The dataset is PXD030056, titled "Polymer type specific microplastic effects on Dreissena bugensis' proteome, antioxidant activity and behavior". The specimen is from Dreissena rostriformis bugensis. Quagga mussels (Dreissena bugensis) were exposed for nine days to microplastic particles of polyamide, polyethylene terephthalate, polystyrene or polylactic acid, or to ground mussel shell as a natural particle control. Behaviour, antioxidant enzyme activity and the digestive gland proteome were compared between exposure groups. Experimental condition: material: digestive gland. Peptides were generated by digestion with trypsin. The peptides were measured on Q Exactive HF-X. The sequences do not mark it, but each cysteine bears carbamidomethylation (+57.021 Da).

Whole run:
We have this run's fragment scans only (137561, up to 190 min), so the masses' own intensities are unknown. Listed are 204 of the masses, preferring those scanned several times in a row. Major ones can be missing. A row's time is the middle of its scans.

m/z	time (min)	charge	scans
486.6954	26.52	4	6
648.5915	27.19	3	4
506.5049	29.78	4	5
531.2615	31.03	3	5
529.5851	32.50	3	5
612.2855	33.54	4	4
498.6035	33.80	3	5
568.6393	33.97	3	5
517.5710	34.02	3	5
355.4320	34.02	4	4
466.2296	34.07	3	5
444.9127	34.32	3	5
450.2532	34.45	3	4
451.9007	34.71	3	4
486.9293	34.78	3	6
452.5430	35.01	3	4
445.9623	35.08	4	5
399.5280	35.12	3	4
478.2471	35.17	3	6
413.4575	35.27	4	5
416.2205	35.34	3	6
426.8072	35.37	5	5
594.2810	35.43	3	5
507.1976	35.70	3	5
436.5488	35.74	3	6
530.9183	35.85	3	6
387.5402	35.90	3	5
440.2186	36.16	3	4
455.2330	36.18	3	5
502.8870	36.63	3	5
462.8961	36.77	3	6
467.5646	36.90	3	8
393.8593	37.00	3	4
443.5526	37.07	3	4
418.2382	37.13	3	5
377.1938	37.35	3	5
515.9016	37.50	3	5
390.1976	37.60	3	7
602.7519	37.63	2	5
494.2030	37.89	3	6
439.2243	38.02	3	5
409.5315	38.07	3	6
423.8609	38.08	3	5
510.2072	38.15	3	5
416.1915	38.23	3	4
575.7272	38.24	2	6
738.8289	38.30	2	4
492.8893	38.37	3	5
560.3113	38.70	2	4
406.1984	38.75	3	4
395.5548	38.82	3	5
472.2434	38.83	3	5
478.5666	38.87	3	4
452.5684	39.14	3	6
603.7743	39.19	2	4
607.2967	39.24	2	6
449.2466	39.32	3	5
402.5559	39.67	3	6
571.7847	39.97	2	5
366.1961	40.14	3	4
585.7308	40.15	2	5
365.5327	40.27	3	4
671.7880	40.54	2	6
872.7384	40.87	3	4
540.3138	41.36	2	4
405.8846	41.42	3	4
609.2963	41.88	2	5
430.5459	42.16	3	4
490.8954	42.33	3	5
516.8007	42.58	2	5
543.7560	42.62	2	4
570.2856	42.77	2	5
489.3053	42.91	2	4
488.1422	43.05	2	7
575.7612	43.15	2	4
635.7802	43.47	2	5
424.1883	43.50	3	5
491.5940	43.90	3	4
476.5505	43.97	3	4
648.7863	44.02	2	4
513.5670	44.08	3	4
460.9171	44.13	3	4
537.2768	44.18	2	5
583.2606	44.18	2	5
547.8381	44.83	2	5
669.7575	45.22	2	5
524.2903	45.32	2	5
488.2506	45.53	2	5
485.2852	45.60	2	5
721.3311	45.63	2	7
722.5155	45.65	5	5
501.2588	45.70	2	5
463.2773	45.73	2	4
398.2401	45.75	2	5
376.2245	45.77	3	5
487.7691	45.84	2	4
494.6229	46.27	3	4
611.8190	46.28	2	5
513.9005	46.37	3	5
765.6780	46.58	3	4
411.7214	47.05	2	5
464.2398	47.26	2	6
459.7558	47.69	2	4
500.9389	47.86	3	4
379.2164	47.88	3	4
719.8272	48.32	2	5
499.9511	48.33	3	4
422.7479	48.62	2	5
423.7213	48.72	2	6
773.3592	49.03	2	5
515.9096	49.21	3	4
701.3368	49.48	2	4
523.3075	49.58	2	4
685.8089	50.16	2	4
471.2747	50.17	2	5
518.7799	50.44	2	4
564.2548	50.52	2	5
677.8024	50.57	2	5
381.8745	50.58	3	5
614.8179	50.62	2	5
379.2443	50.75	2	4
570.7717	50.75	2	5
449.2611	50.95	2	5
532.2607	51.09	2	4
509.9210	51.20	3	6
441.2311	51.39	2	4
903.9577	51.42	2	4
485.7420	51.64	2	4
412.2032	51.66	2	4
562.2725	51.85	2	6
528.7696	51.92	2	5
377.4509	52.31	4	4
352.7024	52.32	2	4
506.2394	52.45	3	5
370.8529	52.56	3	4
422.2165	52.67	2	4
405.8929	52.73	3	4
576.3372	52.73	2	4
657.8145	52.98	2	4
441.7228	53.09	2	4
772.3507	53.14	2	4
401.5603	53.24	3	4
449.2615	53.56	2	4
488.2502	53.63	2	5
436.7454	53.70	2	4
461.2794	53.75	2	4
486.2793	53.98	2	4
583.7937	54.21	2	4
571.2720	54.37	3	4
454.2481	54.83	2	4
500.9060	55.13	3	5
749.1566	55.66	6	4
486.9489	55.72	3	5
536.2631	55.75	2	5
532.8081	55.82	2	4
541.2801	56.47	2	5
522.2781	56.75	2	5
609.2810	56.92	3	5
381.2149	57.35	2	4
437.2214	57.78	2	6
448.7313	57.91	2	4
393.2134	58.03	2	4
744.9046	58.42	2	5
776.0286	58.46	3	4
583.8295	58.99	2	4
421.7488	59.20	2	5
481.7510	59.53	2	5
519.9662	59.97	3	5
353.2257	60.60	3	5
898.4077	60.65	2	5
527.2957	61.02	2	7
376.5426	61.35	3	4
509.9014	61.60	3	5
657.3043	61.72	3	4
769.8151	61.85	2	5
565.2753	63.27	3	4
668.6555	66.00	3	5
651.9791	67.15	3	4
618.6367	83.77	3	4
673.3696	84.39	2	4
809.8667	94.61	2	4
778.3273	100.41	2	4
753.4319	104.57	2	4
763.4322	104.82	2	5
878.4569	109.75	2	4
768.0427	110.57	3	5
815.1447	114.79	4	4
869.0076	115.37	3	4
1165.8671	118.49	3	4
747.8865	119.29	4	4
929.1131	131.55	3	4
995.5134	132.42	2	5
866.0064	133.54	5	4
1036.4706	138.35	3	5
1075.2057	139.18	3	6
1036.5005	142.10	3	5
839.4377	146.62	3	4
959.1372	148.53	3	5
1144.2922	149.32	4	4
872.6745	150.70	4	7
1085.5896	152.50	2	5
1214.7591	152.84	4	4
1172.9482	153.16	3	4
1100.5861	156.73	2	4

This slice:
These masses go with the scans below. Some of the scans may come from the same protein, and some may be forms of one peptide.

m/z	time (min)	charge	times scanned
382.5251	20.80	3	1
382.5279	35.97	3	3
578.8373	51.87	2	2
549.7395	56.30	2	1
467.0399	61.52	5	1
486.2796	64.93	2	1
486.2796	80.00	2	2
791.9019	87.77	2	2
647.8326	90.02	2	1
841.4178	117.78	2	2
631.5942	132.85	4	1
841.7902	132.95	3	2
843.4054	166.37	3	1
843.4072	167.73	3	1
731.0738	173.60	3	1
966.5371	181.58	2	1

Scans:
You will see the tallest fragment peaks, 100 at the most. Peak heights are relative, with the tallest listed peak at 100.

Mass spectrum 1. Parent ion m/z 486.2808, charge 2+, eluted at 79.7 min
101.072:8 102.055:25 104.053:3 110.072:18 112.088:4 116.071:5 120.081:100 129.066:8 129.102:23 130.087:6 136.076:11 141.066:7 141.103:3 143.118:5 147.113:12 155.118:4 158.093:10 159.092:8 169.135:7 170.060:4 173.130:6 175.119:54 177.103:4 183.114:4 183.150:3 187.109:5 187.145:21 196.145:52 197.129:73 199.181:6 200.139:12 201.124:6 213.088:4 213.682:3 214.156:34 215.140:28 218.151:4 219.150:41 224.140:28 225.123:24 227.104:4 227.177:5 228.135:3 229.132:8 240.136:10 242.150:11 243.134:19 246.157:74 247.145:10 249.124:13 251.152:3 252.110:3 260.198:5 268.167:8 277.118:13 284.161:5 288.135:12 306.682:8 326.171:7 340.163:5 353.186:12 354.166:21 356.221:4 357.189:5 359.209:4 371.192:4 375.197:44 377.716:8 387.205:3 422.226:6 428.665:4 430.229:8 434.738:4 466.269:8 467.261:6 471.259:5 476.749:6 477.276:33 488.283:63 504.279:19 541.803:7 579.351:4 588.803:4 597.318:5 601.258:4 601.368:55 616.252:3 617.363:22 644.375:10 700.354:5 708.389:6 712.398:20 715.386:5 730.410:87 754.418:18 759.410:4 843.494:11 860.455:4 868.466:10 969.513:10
Peak labels: y(6) (730.410) | y(2) (246.157) | y(4) (488.283) | y(5) (601.368) | y(1) (175.119) | y(3) (375.197) | a(2) (214.156) | prec-18^2 (477.276) | internal LE-28 (215.140) | b(2)-18 (224.140) | imm(E) (102.055) | b(2)-17 (225.123) | b(3)-17 (354.166) | y(6)-18 (712.398) | internal LE (243.134) | b(3)-18 (353.186) | y(7) (843.494) | b(2) (242.150) | y(1)-17 (158.093) | y(2)-17 (229.132) | a(1) (101.072) | b(4)-18 (466.269) | internal LL-28 (199.181) | b(6)-18 (708.389) | internal LL (227.177) | y(4)-17 (471.259) | y(3)-18 (357.189) | b(5)-18 (579.351) | b(3) (371.192) | internal LEL (356.221) | imm(R-17) (112.088)
Peptide call: QLELLEAR
Probability correct: 99%

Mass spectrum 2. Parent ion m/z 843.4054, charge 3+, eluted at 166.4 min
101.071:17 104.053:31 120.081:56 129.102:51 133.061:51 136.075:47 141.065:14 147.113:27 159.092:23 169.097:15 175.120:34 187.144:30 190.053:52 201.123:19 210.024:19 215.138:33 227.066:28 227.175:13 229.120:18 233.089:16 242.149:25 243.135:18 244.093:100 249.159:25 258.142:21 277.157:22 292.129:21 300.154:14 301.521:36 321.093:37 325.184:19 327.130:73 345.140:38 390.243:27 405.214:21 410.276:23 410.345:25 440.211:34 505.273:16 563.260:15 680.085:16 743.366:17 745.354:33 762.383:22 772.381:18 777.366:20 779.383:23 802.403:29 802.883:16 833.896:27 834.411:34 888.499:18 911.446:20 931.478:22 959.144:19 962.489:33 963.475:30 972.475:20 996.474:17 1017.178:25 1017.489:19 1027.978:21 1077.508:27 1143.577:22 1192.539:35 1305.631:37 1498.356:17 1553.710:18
Peak labels: b(2) (244.093) | b(3)-18 (327.130) | imm(Y) (136.075) | b(3) (345.140) | y(11) (1305.631) | y(10) (1192.539) | y(1) (175.120) | b(4)-18 (440.211) | y(6)-17 (745.354) | y(8) (962.489) | imm(M) (104.053) | y(16)-17^2 (963.475) | b(2)-17 (227.066) | y(14)^2 (833.896) | y(9) (1077.508) | y(3) (390.243) | y(6) (762.383) | internal LQY (405.214) | y(13)^2 (777.366) | y(13) (1553.710) | imm(Q) (101.071) | y(4) (505.273)
Peptide call: DQTLQYILTM[+15.9949]LDDSLQEDKSR
Probability correct: 90%

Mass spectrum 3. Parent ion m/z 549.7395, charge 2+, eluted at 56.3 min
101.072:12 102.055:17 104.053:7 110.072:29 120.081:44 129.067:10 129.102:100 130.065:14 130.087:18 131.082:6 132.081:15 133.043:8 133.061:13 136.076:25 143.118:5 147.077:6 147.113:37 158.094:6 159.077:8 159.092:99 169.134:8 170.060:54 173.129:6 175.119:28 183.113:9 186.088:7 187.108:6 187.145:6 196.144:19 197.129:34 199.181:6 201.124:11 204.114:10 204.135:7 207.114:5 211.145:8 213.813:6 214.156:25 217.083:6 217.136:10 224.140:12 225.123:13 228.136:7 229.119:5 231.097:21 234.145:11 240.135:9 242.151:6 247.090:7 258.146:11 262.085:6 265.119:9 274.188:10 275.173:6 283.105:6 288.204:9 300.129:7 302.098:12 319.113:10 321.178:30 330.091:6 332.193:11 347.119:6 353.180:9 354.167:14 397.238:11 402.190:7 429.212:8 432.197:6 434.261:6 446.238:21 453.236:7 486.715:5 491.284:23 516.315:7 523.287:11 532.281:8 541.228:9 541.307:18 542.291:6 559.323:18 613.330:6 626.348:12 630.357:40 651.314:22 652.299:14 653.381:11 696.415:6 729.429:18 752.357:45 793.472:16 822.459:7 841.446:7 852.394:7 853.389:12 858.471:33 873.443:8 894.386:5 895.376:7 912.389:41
Peak labels: y(1)-18 (129.102) | imm(W) (159.092) | y(7) (752.357) | y(8) (912.389) | y(1) (147.113) | y(3) (321.178) | y(5) (491.284) | y(6) (651.314) | y(1)-17 (130.087) | internal GLS (258.146) | y(2) (234.145) | internal GLS-18 (240.135) | prec-17^2 (541.228) | imm(C(cam)) (133.043) | y(8)-17 (895.376) | b(2) (347.119) | y(4) (434.261) | y(8)-18 (894.386)
Peptide call: WCTCGLSSK
Probability correct: 99%

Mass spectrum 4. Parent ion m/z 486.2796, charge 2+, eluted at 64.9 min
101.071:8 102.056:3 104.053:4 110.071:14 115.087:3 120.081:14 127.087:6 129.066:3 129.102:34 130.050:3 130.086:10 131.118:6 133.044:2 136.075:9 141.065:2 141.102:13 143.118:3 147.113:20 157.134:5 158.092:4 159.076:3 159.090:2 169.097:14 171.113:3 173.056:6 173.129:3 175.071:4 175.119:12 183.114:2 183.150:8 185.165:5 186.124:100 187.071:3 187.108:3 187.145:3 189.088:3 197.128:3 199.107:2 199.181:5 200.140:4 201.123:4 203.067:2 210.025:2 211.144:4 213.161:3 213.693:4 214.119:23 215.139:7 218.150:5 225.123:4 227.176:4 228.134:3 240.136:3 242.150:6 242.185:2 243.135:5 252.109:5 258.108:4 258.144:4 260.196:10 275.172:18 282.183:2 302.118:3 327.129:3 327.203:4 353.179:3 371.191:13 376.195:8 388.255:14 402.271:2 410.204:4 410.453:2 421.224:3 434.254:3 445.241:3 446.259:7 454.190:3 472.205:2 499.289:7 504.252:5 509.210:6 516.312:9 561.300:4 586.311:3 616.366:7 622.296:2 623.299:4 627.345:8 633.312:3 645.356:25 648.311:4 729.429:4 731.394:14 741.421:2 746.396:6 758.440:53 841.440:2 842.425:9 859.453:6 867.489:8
Peak labels: a(2) (186.124) | y(7) (758.440) | y(1)-18 (129.102) | y(6) (645.356) | b(2) (214.119) | y(1) (147.113) | y(3) (275.172) | y(4) (388.255) | internal IEQ (371.191) | y(1)-17 (130.086) | y(5) (516.312) | y(6)-18 (627.345) | imm(Q) (101.071) | y(5)-17 (499.289) | internal IE-28 (215.139) | internal QL (242.150) | internal VI-28 (185.165) | y(2) (218.150) | internal IE (243.135) | y(2)-17 (201.123) | internal EQ (258.108) | y(3)-17 (258.144) | y(2)-18 (200.140) | b(3) (327.203) | internal IE-18 (225.123) | imm(E) (102.056) | internal LG (171.113) | internal IEQ-18 (353.179) | internal GA (129.066) | internal LG-28 (143.118) | internal VI (213.161)
Peptide call: NVIEQLGAK
Probability correct: 99%
Further peaks fit a co-eluting peptide: DAHNALVDIQSGGR (3+, m/z 484.91): y(1) (175.119) | b(2) (187.071) | y(4) (376.195) | y(5) (504.252) | b(5) (509.210) | b(6) (622.296)

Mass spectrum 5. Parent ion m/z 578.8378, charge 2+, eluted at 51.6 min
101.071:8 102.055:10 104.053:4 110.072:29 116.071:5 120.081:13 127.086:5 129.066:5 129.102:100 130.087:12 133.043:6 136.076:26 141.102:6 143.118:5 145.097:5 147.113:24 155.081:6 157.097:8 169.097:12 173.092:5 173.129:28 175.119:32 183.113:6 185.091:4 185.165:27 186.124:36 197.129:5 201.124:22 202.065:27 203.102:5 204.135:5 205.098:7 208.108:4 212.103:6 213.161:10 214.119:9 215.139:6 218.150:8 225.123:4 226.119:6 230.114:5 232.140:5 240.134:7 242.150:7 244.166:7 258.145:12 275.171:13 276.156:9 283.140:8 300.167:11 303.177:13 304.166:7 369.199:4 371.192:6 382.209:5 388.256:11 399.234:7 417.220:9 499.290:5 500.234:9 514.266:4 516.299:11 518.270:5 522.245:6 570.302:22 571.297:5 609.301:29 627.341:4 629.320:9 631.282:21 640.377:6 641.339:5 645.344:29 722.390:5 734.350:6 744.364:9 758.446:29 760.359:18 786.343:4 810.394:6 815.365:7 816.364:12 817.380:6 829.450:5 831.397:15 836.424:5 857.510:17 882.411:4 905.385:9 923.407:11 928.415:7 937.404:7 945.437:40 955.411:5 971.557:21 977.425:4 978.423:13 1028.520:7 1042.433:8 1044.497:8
Relative to scan 4, this peptide measures about 185.12 Da heavier. Shared peaks include that scan's y(1), y(2), y(3), y(4) and y(7). Moved by the same mass: that scan's b(2) to 399.234 (b(4) here).
Peak labels: y(1)-18 (129.102) | b(2) (186.124) | y(7) (758.446) | y(1) (147.113) | y(2)-17 (201.124) | y(9) (971.557) | y(8) (857.510) | y(3) (275.171) | y(1)-17 (130.087) | y(3)-17 (258.145) | b(2)-17 (169.097) | y(4) (388.256) | b(3) (300.167) | imm(E) (102.055) | y(2) (218.150) | b(3)-17 (283.140) | imm(Q) (101.071) | internal LGA (242.150) | b(4) (399.234) | internal IEQ (371.192) | b(4)-17 (382.209) | y(5)-17 (499.290) | y(6)-18 (627.341)
Peptide call: GKNVIEQLGAK
Probability correct: 99%
Further peaks fit a co-eluting peptide: IVNSLMMHGR (2+, m/z 579.30): y(1) (175.119) | b(2) (213.161) | y(2) (232.140) | y(3) (369.199) | y(5) (631.282) | y(6) (744.364) | y(7) (831.397) | y(8) (945.437)

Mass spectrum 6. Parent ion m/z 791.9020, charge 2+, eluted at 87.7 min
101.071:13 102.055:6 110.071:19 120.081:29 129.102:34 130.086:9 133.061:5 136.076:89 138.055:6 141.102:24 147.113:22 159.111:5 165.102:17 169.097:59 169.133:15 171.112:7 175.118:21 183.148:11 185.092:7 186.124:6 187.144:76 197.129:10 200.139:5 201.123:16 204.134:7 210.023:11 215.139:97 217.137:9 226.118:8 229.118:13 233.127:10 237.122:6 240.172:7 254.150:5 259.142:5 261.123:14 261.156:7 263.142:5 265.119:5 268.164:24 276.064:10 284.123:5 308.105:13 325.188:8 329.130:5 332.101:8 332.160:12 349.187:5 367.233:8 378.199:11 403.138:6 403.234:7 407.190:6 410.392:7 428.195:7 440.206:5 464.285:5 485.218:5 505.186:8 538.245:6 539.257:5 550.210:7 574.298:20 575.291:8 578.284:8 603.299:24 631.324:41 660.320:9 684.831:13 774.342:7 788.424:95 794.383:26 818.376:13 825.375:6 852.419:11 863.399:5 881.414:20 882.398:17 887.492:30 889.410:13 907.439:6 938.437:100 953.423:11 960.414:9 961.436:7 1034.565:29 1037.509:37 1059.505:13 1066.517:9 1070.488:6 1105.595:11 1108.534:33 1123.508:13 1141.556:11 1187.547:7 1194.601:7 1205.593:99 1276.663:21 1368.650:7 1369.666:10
Peak labels: y(9) (938.437) | y(12) (1205.593) | b(2) (215.139) | imm(Y) (136.076) | a(2) (187.144) | internal PA (169.097) | y(6) (631.324) | y(10) (1037.509) | y(1)-18 (129.102) | y(11) (1108.534) | y(7) (794.383) | internal PAV (268.164) | y(12)^2 (603.299) | internal PA-28 (141.102) | y(1) (147.113) | y(5) (574.298) | y(8) (881.414) | internal YP (261.123) | y(13)^2 (684.831) | internal YPA (332.160) | b(3) (378.199) | internal YP-28 (233.127) | b(2)-18 (197.129) | y(1)-17 (130.086) | internal PAVG (325.188) | y(13) (1368.650) | internal AV (171.112) | internal PCAV (428.195) | internal VGSY (407.190) | y(8)-18 (863.399)
Peptide call: TLYPAVGSYGPCAVK
Probability correct: 99%

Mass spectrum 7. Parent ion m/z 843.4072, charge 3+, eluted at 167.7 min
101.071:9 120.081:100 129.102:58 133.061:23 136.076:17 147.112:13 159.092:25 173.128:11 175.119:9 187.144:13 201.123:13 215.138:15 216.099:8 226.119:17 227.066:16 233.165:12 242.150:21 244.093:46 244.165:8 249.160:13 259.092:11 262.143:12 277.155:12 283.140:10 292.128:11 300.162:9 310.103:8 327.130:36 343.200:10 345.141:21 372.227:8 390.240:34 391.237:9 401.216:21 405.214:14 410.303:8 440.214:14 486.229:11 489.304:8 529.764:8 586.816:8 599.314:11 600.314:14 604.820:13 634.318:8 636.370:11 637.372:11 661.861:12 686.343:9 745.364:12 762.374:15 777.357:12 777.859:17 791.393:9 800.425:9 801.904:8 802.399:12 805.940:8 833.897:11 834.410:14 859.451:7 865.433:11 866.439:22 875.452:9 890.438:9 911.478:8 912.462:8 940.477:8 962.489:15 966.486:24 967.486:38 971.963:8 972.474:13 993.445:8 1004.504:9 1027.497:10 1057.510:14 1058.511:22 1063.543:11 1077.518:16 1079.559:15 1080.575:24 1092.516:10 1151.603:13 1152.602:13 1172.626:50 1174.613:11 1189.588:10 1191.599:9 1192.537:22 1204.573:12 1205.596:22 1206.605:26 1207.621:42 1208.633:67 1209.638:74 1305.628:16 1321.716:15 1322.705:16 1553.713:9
The same precursor as scan 2. Recurring here: scan 2's y(6), y(8), y(9), y(10), y(11), y(13), y(13)^2 and y(14)^2.
Peak labels: b(2) (244.093) | b(3)-18 (327.130) | y(3) (390.240) | b(10)-18 13C (1206.605) | b(10)-18 (1205.596) | y(10) (1192.537) | b(3) (345.141) | imm(Y) (136.076) | y(13)^2 13C (777.859) | b(2)-17 (227.066) | y(11) (1305.628) | y(9) (1077.518) | y(8) (962.489) | y(6) (762.374) | internal LQY (405.214) | b(4)-18 (440.214) | y(13)^2 (777.357) | y(14)-64^2 13C (802.399) | y(13)-64^2 (745.364) | y(14)^2 (833.897) | internal QTL (343.200) | y(17)-17^2 (1027.497) | y(15)^2 (890.438) | imm(Q) (101.071) | y(1) (175.119) | y(13) (1553.713) | y(7) (875.452) | y(5) (634.318) | a(2) (216.099) | y(14)-64^2 (801.904) | y(16)^2 (971.963)
Peptide call: DQTLQYILTM[+15.9949]LDDSLQEDKSR
Probability correct: 99%

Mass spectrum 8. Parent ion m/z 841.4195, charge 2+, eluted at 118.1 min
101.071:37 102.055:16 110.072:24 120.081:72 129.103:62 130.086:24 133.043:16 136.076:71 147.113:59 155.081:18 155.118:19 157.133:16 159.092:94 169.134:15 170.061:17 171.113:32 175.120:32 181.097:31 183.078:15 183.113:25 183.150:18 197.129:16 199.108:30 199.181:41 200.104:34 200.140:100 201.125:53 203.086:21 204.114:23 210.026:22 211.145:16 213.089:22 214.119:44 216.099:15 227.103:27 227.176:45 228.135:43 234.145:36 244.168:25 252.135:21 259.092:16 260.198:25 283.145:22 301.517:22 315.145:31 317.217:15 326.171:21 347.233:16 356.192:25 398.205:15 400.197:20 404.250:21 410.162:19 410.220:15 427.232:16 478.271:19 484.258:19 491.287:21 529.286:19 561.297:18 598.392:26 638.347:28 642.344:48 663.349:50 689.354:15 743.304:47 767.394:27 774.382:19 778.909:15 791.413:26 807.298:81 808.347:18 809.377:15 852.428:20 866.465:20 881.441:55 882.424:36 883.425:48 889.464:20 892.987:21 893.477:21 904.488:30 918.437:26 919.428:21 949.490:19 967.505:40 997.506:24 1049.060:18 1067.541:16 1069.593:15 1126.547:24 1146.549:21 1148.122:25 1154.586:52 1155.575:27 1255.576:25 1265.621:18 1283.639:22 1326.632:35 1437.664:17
Peak labels: imm(W) (159.092) | imm(Y) (136.076) | y(1)-18 (129.103) | y(1) (147.113) | y(10) (1154.586) | y(6) (663.349) | b(2) (214.119) | imm(Q) (101.071) | y(2) (234.145) | y(8) (904.488) | y(7) (791.413) | y(1)-17 (130.086) | b(3) (400.197) | y(7)-17 (774.382) | y(4) (478.271) | y(11)-17 (1265.621) | internal LQGQ (427.232) | y(9) (1067.541) | y(3) (347.233)
Peptide call: VNWQSYLQGQMISK
Probability correct: 99%

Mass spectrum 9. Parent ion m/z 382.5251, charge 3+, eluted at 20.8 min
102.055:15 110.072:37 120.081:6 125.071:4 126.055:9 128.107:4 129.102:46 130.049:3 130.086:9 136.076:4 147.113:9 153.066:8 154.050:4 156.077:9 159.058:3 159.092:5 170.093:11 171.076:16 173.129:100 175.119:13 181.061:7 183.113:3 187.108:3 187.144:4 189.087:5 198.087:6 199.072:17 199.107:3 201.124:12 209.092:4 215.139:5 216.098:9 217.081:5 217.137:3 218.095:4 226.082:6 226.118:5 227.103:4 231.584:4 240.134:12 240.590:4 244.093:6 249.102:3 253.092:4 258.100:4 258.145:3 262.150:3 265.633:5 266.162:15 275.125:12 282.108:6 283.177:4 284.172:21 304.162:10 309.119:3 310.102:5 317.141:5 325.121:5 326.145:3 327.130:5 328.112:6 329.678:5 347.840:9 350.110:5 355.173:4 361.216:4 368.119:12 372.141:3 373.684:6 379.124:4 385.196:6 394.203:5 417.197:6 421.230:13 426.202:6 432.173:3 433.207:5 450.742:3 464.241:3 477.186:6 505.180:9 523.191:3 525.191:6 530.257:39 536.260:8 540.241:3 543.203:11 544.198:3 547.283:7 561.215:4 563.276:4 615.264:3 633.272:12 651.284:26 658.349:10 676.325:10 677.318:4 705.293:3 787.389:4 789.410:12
Peak labels: y(4) (530.257) | imm(E) (102.055) | y(1) (175.119) | y(5) (658.349) | y(2) (304.162) | y(6)-18^2 (385.196) | y(5)^2 (329.678) | y(6)^2 (394.203) | y(4)^2 (265.633) | y(3) (433.207) | a(2) (218.095) | y(6) (787.389) | y(7)^2 (450.742)
Peptide call: NMLEKPEER
Probability correct: 90%

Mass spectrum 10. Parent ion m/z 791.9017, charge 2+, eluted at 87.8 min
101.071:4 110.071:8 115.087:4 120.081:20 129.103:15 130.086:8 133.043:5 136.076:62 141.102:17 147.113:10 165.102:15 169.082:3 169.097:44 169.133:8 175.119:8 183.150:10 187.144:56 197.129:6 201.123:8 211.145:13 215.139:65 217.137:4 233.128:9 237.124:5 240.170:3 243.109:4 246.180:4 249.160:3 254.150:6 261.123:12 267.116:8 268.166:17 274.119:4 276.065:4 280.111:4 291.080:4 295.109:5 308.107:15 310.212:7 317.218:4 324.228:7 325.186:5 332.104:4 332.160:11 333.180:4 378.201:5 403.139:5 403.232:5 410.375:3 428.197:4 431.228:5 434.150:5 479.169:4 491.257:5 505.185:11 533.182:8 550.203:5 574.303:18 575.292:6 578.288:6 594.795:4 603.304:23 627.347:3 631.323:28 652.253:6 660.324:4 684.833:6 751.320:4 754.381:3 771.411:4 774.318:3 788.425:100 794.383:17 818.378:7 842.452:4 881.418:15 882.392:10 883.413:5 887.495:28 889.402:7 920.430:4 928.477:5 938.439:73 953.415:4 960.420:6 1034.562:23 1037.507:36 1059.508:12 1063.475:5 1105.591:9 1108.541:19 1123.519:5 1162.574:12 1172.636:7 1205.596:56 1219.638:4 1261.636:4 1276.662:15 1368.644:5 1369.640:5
Same precursor as scan 6 and at about the same time. Recurring here: that scan's y(7), y(8), y(9), y(10), y(11), y(12), y(12)^2 and y(13)^2.
Peak labels: y(9) (938.439) | b(2) (215.139) | imm(Y) (136.076) | a(2) (187.144) | y(12) (1205.596) | internal PA (169.097) | y(10) (1037.507) | y(6) (631.323) | y(12)^2 (603.304) | y(11) (1108.541) | y(5) (574.303) | internal PA-28 (141.102) | y(7) (794.383) | internal PAV (268.166) | y(8) (881.418) | y(1)-18 (129.103) | internal YP (261.123) | internal YPA (332.160) | y(1) (147.113) | internal YP-28 (233.128) | y(1)-17 (130.086) | y(13)^2 (684.833) | b(2)-18 (197.129) | b(3) (378.201) | imm(C(cam)) (133.043) | internal PAVG (325.186) | internal YPAV (431.228) | y(3) (317.218) | internal PCAV (428.197) | y(9)-18 (920.430) | y(2) (246.180) | b(6)-18 (627.347)
Peptide call: TLYPAVGSYGPCAVK
Probability correct: 99%

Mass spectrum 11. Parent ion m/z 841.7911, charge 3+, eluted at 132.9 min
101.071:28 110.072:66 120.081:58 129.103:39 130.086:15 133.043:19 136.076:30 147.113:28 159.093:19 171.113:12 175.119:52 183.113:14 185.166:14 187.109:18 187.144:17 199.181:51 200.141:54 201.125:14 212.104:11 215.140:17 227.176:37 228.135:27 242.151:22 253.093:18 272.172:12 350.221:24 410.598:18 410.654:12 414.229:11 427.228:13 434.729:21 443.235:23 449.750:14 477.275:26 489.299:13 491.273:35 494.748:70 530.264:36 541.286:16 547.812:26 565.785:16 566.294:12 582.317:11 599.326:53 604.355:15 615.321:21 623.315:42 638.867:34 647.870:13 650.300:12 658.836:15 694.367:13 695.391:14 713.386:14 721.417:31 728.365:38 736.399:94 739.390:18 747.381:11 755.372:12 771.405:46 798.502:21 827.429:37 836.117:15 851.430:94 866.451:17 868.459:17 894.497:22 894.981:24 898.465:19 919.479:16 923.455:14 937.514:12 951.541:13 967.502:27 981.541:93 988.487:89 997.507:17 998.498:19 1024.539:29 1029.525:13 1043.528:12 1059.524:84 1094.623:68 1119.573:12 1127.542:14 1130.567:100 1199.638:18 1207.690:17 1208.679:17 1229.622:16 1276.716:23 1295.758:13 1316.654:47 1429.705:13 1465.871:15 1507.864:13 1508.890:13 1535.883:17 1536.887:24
Peak labels: y(10) (1130.567) | y(7) (851.430) | y(6) (736.399) | b(9) (981.541) | y(8) (988.487) | y(9) (1059.524) | y(8)^2 (494.748) | b(10) (1094.623) | imm(H) (110.072) | y(1) (175.119) | a(2) (199.181) | y(12) (1316.654) | b(7) (771.405) | y(5) (623.315) | b(2) (227.176) | y(9)^2 (530.264) | b(9)^2 (491.273) | b(12)-18^2 (638.867) | imm(Y) (136.076) | b(10)^2 (547.812) | b(15) 13C (1536.887) | b(12)-18 (1276.716) | internal VAA (242.151) | b(17)^2 (894.497) | b(8)^2 (434.729) | y(11)^2 (615.321) | internal HD (253.093) | internal SV (187.109) | b(8) (868.459) | b(15) (1535.883) | b(11) (1207.690) | y(11) (1229.622) | y(10)^2 (565.785) | b(11)^2 (604.355) | prec-17^3 (836.117) | y(12)^2 (658.836) | internal LS (201.125) | internal LS-18 (183.113) | b(12)^2 (647.870) | internal VA (171.113) | y(4) (566.294)
Peptide call: LLEGSRDPLILSVAAHDIGEYVR
Probability correct: 99%

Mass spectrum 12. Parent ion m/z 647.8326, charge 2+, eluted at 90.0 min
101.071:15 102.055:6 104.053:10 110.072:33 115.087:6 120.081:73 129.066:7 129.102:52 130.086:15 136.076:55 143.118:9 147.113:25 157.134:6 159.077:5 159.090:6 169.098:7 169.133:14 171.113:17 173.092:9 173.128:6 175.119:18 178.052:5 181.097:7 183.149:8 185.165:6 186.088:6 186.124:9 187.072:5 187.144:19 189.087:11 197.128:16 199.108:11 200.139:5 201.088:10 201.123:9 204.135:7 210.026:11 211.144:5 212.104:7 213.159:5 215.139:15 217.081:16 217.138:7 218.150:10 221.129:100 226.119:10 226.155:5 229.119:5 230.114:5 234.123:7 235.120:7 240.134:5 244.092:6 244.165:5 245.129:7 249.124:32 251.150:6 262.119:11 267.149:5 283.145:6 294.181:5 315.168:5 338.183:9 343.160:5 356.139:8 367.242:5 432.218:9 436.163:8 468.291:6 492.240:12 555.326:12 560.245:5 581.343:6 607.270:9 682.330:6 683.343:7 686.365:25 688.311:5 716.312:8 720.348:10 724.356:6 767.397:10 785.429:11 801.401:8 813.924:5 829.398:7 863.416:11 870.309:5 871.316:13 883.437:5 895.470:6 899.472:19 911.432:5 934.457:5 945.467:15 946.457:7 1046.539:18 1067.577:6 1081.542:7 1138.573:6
Peak labels: a(2) (221.129) | imm(F) (120.081) | y(1)-18 (129.102) | imm(H) (110.072) | b(2) (249.124) | y(1) (147.113) | y(6) (686.365) | y(8) (899.472) | y(9) (1046.539) | y(1)-17 (130.086) | y(5) (555.326) | y(7) (785.429) | imm(M) (104.053) | y(2) (218.150) | internal SHI (338.183) | y(2)-17 (201.123) | internal MSH (356.139) | y(4) (468.291) | y(2)-18 (200.139)
Peptide call: TFFNVMSHIAK
Probability correct: 99%

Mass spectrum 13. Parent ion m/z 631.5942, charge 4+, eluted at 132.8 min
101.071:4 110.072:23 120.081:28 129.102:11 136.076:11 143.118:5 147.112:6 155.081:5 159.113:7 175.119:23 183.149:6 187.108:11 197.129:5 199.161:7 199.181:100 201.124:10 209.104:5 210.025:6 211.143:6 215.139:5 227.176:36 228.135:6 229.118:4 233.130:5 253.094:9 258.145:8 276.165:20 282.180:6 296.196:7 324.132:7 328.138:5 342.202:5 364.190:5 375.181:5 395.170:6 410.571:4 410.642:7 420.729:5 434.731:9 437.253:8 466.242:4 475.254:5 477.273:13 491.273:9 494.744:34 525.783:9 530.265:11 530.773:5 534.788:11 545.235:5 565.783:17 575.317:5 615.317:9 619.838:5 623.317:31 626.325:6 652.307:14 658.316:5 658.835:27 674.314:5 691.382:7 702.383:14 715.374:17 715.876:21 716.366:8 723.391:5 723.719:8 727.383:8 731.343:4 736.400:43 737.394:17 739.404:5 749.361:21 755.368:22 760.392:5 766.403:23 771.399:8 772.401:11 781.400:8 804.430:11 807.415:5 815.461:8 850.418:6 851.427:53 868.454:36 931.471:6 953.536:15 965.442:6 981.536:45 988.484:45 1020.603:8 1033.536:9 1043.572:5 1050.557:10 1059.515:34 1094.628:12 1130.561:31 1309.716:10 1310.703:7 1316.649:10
Same neutral mass as scan 11, in a different charge state and at about the same time. Shared peaks include that scan's y(8)^2, y(9), y(9)^2, y(10), y(10)^2, y(11)^2, y(12) and y(12)^2.
Peak labels: a(2) (199.181) | y(7) (851.427) | y(8) (988.484) | b(9) (981.536) | y(6) (736.400) | b(8) (868.454) | b(2) (227.176) | y(8)^2 (494.744) | y(9) (1059.515) | y(10) (1130.561) | y(5) (623.317) | y(12)^2 (658.835) | imm(H) (110.072) | y(1) (175.119) | y(21)^3 (766.403) | y(13)^2 13C (715.876) | y(13)^2 (715.374) | y(10)^2 (565.783) | a(9) (953.536) | b(10) (1094.628) | imm(Y) (136.076) | y(9)^2 (530.265) | internal SV (187.108) | internal LS (201.124) | y(12) (1316.649) | b(8)^2 (434.731) | internal HD (253.094) | y(11)^2 (615.317) | b(9)^2 (491.273) | b(7) (771.399) | internal SVA (258.145) | y(3) (437.253) | internal AHD (324.132) | internal SV-28 (159.113) | internal PL-28 (183.149) | internal AAHD (395.170) | internal PL (211.143) | internal AH (209.104) | y(20)^3 (723.391) | internal DI (229.118)
Peptide call: LLEGSRDPLILSVAAHDIGEYVR
Probability correct: 99%

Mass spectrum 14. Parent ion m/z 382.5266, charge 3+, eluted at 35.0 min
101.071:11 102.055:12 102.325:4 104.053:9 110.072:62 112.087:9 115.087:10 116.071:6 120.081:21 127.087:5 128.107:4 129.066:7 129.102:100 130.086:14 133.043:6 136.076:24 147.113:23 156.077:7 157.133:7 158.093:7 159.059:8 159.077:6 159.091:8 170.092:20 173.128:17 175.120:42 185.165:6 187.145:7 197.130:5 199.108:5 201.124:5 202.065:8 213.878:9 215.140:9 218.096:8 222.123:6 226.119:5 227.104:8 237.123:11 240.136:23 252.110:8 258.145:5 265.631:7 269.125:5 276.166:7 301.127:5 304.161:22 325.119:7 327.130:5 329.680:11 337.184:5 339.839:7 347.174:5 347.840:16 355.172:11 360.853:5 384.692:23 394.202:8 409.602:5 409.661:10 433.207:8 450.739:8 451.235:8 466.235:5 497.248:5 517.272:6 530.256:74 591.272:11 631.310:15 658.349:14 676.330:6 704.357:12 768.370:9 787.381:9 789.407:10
Same precursor as scan 9, but 14 min later. Shared peaks include scan 9's y(3), y(4), y(4)^2, y(5), y(5)^2, y(6), y(6)^2 and y(7)^2.
Peak labels: y(4) (530.256) | y(1) (175.120) | y(2) (304.161) | y(5) (658.349) | imm(E) (102.055) | y(5)^2 (329.680) | imm(R-17) (112.087) | y(6) (787.381) | imm(M) (104.053) | y(6)^2 (394.202) | y(3) (433.207) | a(2) (218.096) | y(7)^2 (450.739) | y(4)^2 (265.631) | y(1)-17 (158.093)
Peptide call: NMLEKPEER
Probability correct: 99%

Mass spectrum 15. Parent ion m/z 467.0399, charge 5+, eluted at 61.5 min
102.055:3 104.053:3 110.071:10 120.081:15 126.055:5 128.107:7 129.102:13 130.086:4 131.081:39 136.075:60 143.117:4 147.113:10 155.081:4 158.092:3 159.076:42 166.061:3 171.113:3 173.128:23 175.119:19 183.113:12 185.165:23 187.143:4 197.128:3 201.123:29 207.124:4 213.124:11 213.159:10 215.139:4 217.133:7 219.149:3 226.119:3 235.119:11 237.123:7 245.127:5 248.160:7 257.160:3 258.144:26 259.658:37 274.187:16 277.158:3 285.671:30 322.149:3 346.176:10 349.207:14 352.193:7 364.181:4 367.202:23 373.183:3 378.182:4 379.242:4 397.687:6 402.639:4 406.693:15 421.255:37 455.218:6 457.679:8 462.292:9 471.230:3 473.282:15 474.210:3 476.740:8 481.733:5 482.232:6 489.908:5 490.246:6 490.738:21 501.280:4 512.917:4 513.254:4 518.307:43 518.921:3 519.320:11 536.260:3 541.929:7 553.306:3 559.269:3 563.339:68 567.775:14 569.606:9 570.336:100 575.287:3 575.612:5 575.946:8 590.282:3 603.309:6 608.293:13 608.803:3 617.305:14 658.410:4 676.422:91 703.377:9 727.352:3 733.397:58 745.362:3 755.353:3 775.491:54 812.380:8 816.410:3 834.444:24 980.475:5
Peak labels: nothing assigned
Peptide call: not identified

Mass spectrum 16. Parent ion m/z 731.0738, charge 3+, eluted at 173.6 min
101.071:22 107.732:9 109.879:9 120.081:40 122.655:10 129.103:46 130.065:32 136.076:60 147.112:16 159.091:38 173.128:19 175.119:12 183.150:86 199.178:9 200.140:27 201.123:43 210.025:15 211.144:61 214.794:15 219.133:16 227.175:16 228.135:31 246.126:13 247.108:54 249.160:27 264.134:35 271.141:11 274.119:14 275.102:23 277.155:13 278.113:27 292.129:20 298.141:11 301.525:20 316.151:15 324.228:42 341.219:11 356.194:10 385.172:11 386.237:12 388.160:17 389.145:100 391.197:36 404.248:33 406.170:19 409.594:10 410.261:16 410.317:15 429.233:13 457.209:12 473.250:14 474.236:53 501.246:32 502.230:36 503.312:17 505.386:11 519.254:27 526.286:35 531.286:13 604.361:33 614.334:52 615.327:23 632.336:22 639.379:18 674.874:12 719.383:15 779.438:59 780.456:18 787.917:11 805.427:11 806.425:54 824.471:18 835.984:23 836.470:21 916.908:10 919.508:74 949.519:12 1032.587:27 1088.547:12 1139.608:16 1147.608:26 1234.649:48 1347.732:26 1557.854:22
Peak labels: b(3)-17 (389.145) | internal IP-28 (183.150) | y(8) (919.508) | internal IP (211.144) | imm(Y) (136.076) | y(14)^2 (779.438) | y(7) (806.425) | b(5)-18 (614.334) | y(11) (1234.649) | y(1)-18 (129.103) | internal LS (201.123) | internal IIP (324.228) | internal YNI (391.197) | b(4)-17 (502.230) | internal PILSD (526.286) | a(2) (264.134) | y(3) (404.248) | y(5) (604.361) | b(4)-18 (501.246) | internal NI (228.135) | internal NI-28 (200.140) | y(9) (1032.587) | internal YN (278.113) | b(4) (519.254) | y(10) (1147.608) | y(12) (1347.732) | b(2)-17 (275.102) | y(15)^2 (835.984) | a(1) (101.071) | y(14) (1557.854) | b(5) (632.336) | b(2) (292.129) | internal LS-28 (173.128) | b(3) (406.170) | b(7)-18 (824.471) | b(3)-18 (388.160) | y(4) (503.312) | internal II (227.175) | y(1) (147.112) | b(10)-18 (1139.608) | internal LSD (316.151) | y(6) (719.383) | b(2)-18 (274.119) | internal ILSD (429.233) | y(3)-18 (386.237) | internal LSD-18 (298.141) | internal NII (341.219) | internal II-28 (199.178)
Peptide call: QYNIIPILSDLLSDTVKEK as its M+2 isotope
Probability correct: 99%

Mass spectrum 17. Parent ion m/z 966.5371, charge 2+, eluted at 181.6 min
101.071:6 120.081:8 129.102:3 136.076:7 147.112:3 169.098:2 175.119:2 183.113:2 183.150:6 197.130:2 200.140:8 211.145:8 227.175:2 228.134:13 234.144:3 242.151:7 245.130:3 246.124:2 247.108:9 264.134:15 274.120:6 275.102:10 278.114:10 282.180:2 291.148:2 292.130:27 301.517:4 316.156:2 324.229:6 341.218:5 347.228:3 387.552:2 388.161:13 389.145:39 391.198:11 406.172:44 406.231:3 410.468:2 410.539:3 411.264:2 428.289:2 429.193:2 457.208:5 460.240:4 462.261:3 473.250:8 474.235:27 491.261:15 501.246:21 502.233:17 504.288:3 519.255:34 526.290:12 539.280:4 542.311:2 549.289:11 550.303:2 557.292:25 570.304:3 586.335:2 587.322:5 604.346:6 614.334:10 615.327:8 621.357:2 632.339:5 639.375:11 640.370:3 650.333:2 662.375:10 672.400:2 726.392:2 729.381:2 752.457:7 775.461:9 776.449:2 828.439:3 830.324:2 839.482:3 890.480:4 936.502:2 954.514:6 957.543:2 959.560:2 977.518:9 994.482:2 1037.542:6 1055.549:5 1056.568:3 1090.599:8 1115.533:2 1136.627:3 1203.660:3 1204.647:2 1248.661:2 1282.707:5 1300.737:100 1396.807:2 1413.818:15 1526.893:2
Peak labels: y(12) (1300.737) | b(3) (406.172) | b(3)-17 (389.145) | b(4) (519.255) | b(2) (292.130) | b(4)-18 (501.246) | b(4)-17 (502.233) | a(2) (264.134) | y(13) (1413.818) | a(4) (491.261) | internal NI (228.134) | b(3)-18 (388.161) | internal PILSD (526.290) | internal PILSDL (639.375) | y(5) (549.289) | internal YNI (391.198) | internal YN (278.114) | b(5)-18 (614.334) | b(2)-17 (275.102) | y(6) (662.375) | y(9) (977.518) | y(7) (775.461) | internal IP (211.145) | y(10) (1090.599) | internal NI-28 (200.140) | imm(Y) (136.076) | internal IP-28 (183.150) | a(5) (604.346) | internal IIP (324.229) | b(2)-18 (274.120) | a(1) (101.071) | y(12)-18 (1282.707) | internal NII (341.218) | b(5) (632.339) | y(8) (890.480) | y(4) (462.261) | y(1) (147.112) | y(3) (347.228) | y(1)-18 (129.102) | internal II (227.175) | prec-18^2 (957.543) | b(6) (729.381) | y(14) (1526.893) | y(13)-17 (1396.807)
Peptide call: QYNIIPILSDLLSDTVK
Probability correct: 99%

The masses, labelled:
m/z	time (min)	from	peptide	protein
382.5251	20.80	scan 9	NMLEKPEER	ATPase V1 complex subunit H C-terminal domain-containing protein (A0A9D4I3D5)
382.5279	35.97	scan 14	NMLEKPEER	ATPase V1 complex subunit H C-terminal domain-containing protein (A0A9D4I3D5)
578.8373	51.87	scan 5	GKNVIEQLGAK	ATPase V1 complex subunit H C-terminal domain-containing protein (A0A9D4I3D5)
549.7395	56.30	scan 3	WCTCGLSSK	Iron-binding zinc finger CDGSH type domain-containing protein (A0A9D4CZD1)
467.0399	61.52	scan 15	unassigned	-
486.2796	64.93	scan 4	NVIEQLGAK	ATPase V1 complex subunit H C-terminal domain-containing protein (A0A9D4I3D5)
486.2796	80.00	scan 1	QLELLEAR	ATPase V1 complex subunit H C-terminal domain-containing protein (A0A9D4I3D5)
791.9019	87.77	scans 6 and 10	TLYPAVGSYGPCAVK	Iron-binding zinc finger CDGSH type domain-containing protein (A0A9D4CZD1)
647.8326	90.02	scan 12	TFFNVMSHIAK	ATPase V1 complex subunit H C-terminal domain-containing protein (A0A9D4I3D5)
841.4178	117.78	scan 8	VNWQSYLQGQMISK	ATPase V1 complex subunit H C-terminal domain-containing protein (A0A9D4I3D5)
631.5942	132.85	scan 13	LLEGSRDPLILSVAAHDIGEYVR	ATPase V1 complex subunit H C-terminal domain-containing protein (A0A9D4I3D5)
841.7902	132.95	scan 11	LLEGSRDPLILSVAAHDIGEYVR	ATPase V1 complex subunit H C-terminal domain-containing protein (A0A9D4I3D5)
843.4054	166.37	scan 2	DQTLQYILTM[+15.9949]LDDSLQEDKSR	ATPase V1 complex subunit H C-terminal domain-containing protein (A0A9D4I3D5)
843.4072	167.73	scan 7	DQTLQYILTM[+15.9949]LDDSLQEDKSR	ATPase V1 complex subunit H C-terminal domain-containing protein (A0A9D4I3D5)
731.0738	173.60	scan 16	QYNIIPILSDLLSDTVKEK as its M+2 isotope	ATPase V1 complex subunit H C-terminal domain-containing protein (A0A9D4I3D5)
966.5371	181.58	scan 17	QYNIIPILSDLLSDTVK	ATPase V1 complex subunit H C-terminal domain-containing protein (A0A9D4I3D5)

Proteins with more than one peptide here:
- Scans 1, 2, 4, 5, 7, 8, 9, 11, 12, 13, 14, 16 and 17: 10 peptides of ATPase V1 complex subunit H C-terminal domain-containing protein (DPMN_183171, A0A9D4I3D5, Dreissena polymorpha). These scans cover residues 99-112, 145-176, 315-333, 344-352, 370-377, 450-472 and 477-487 of its 540 residues.
- Scans 3, 6 and 10: 2 peptides of Iron-binding zinc finger CDGSH type domain-containing protein (DPMN_042854, A0A9D4CZD1, Dreissena polymorpha). These scans cover residues 6-20 and 30-38 of its 120 residues.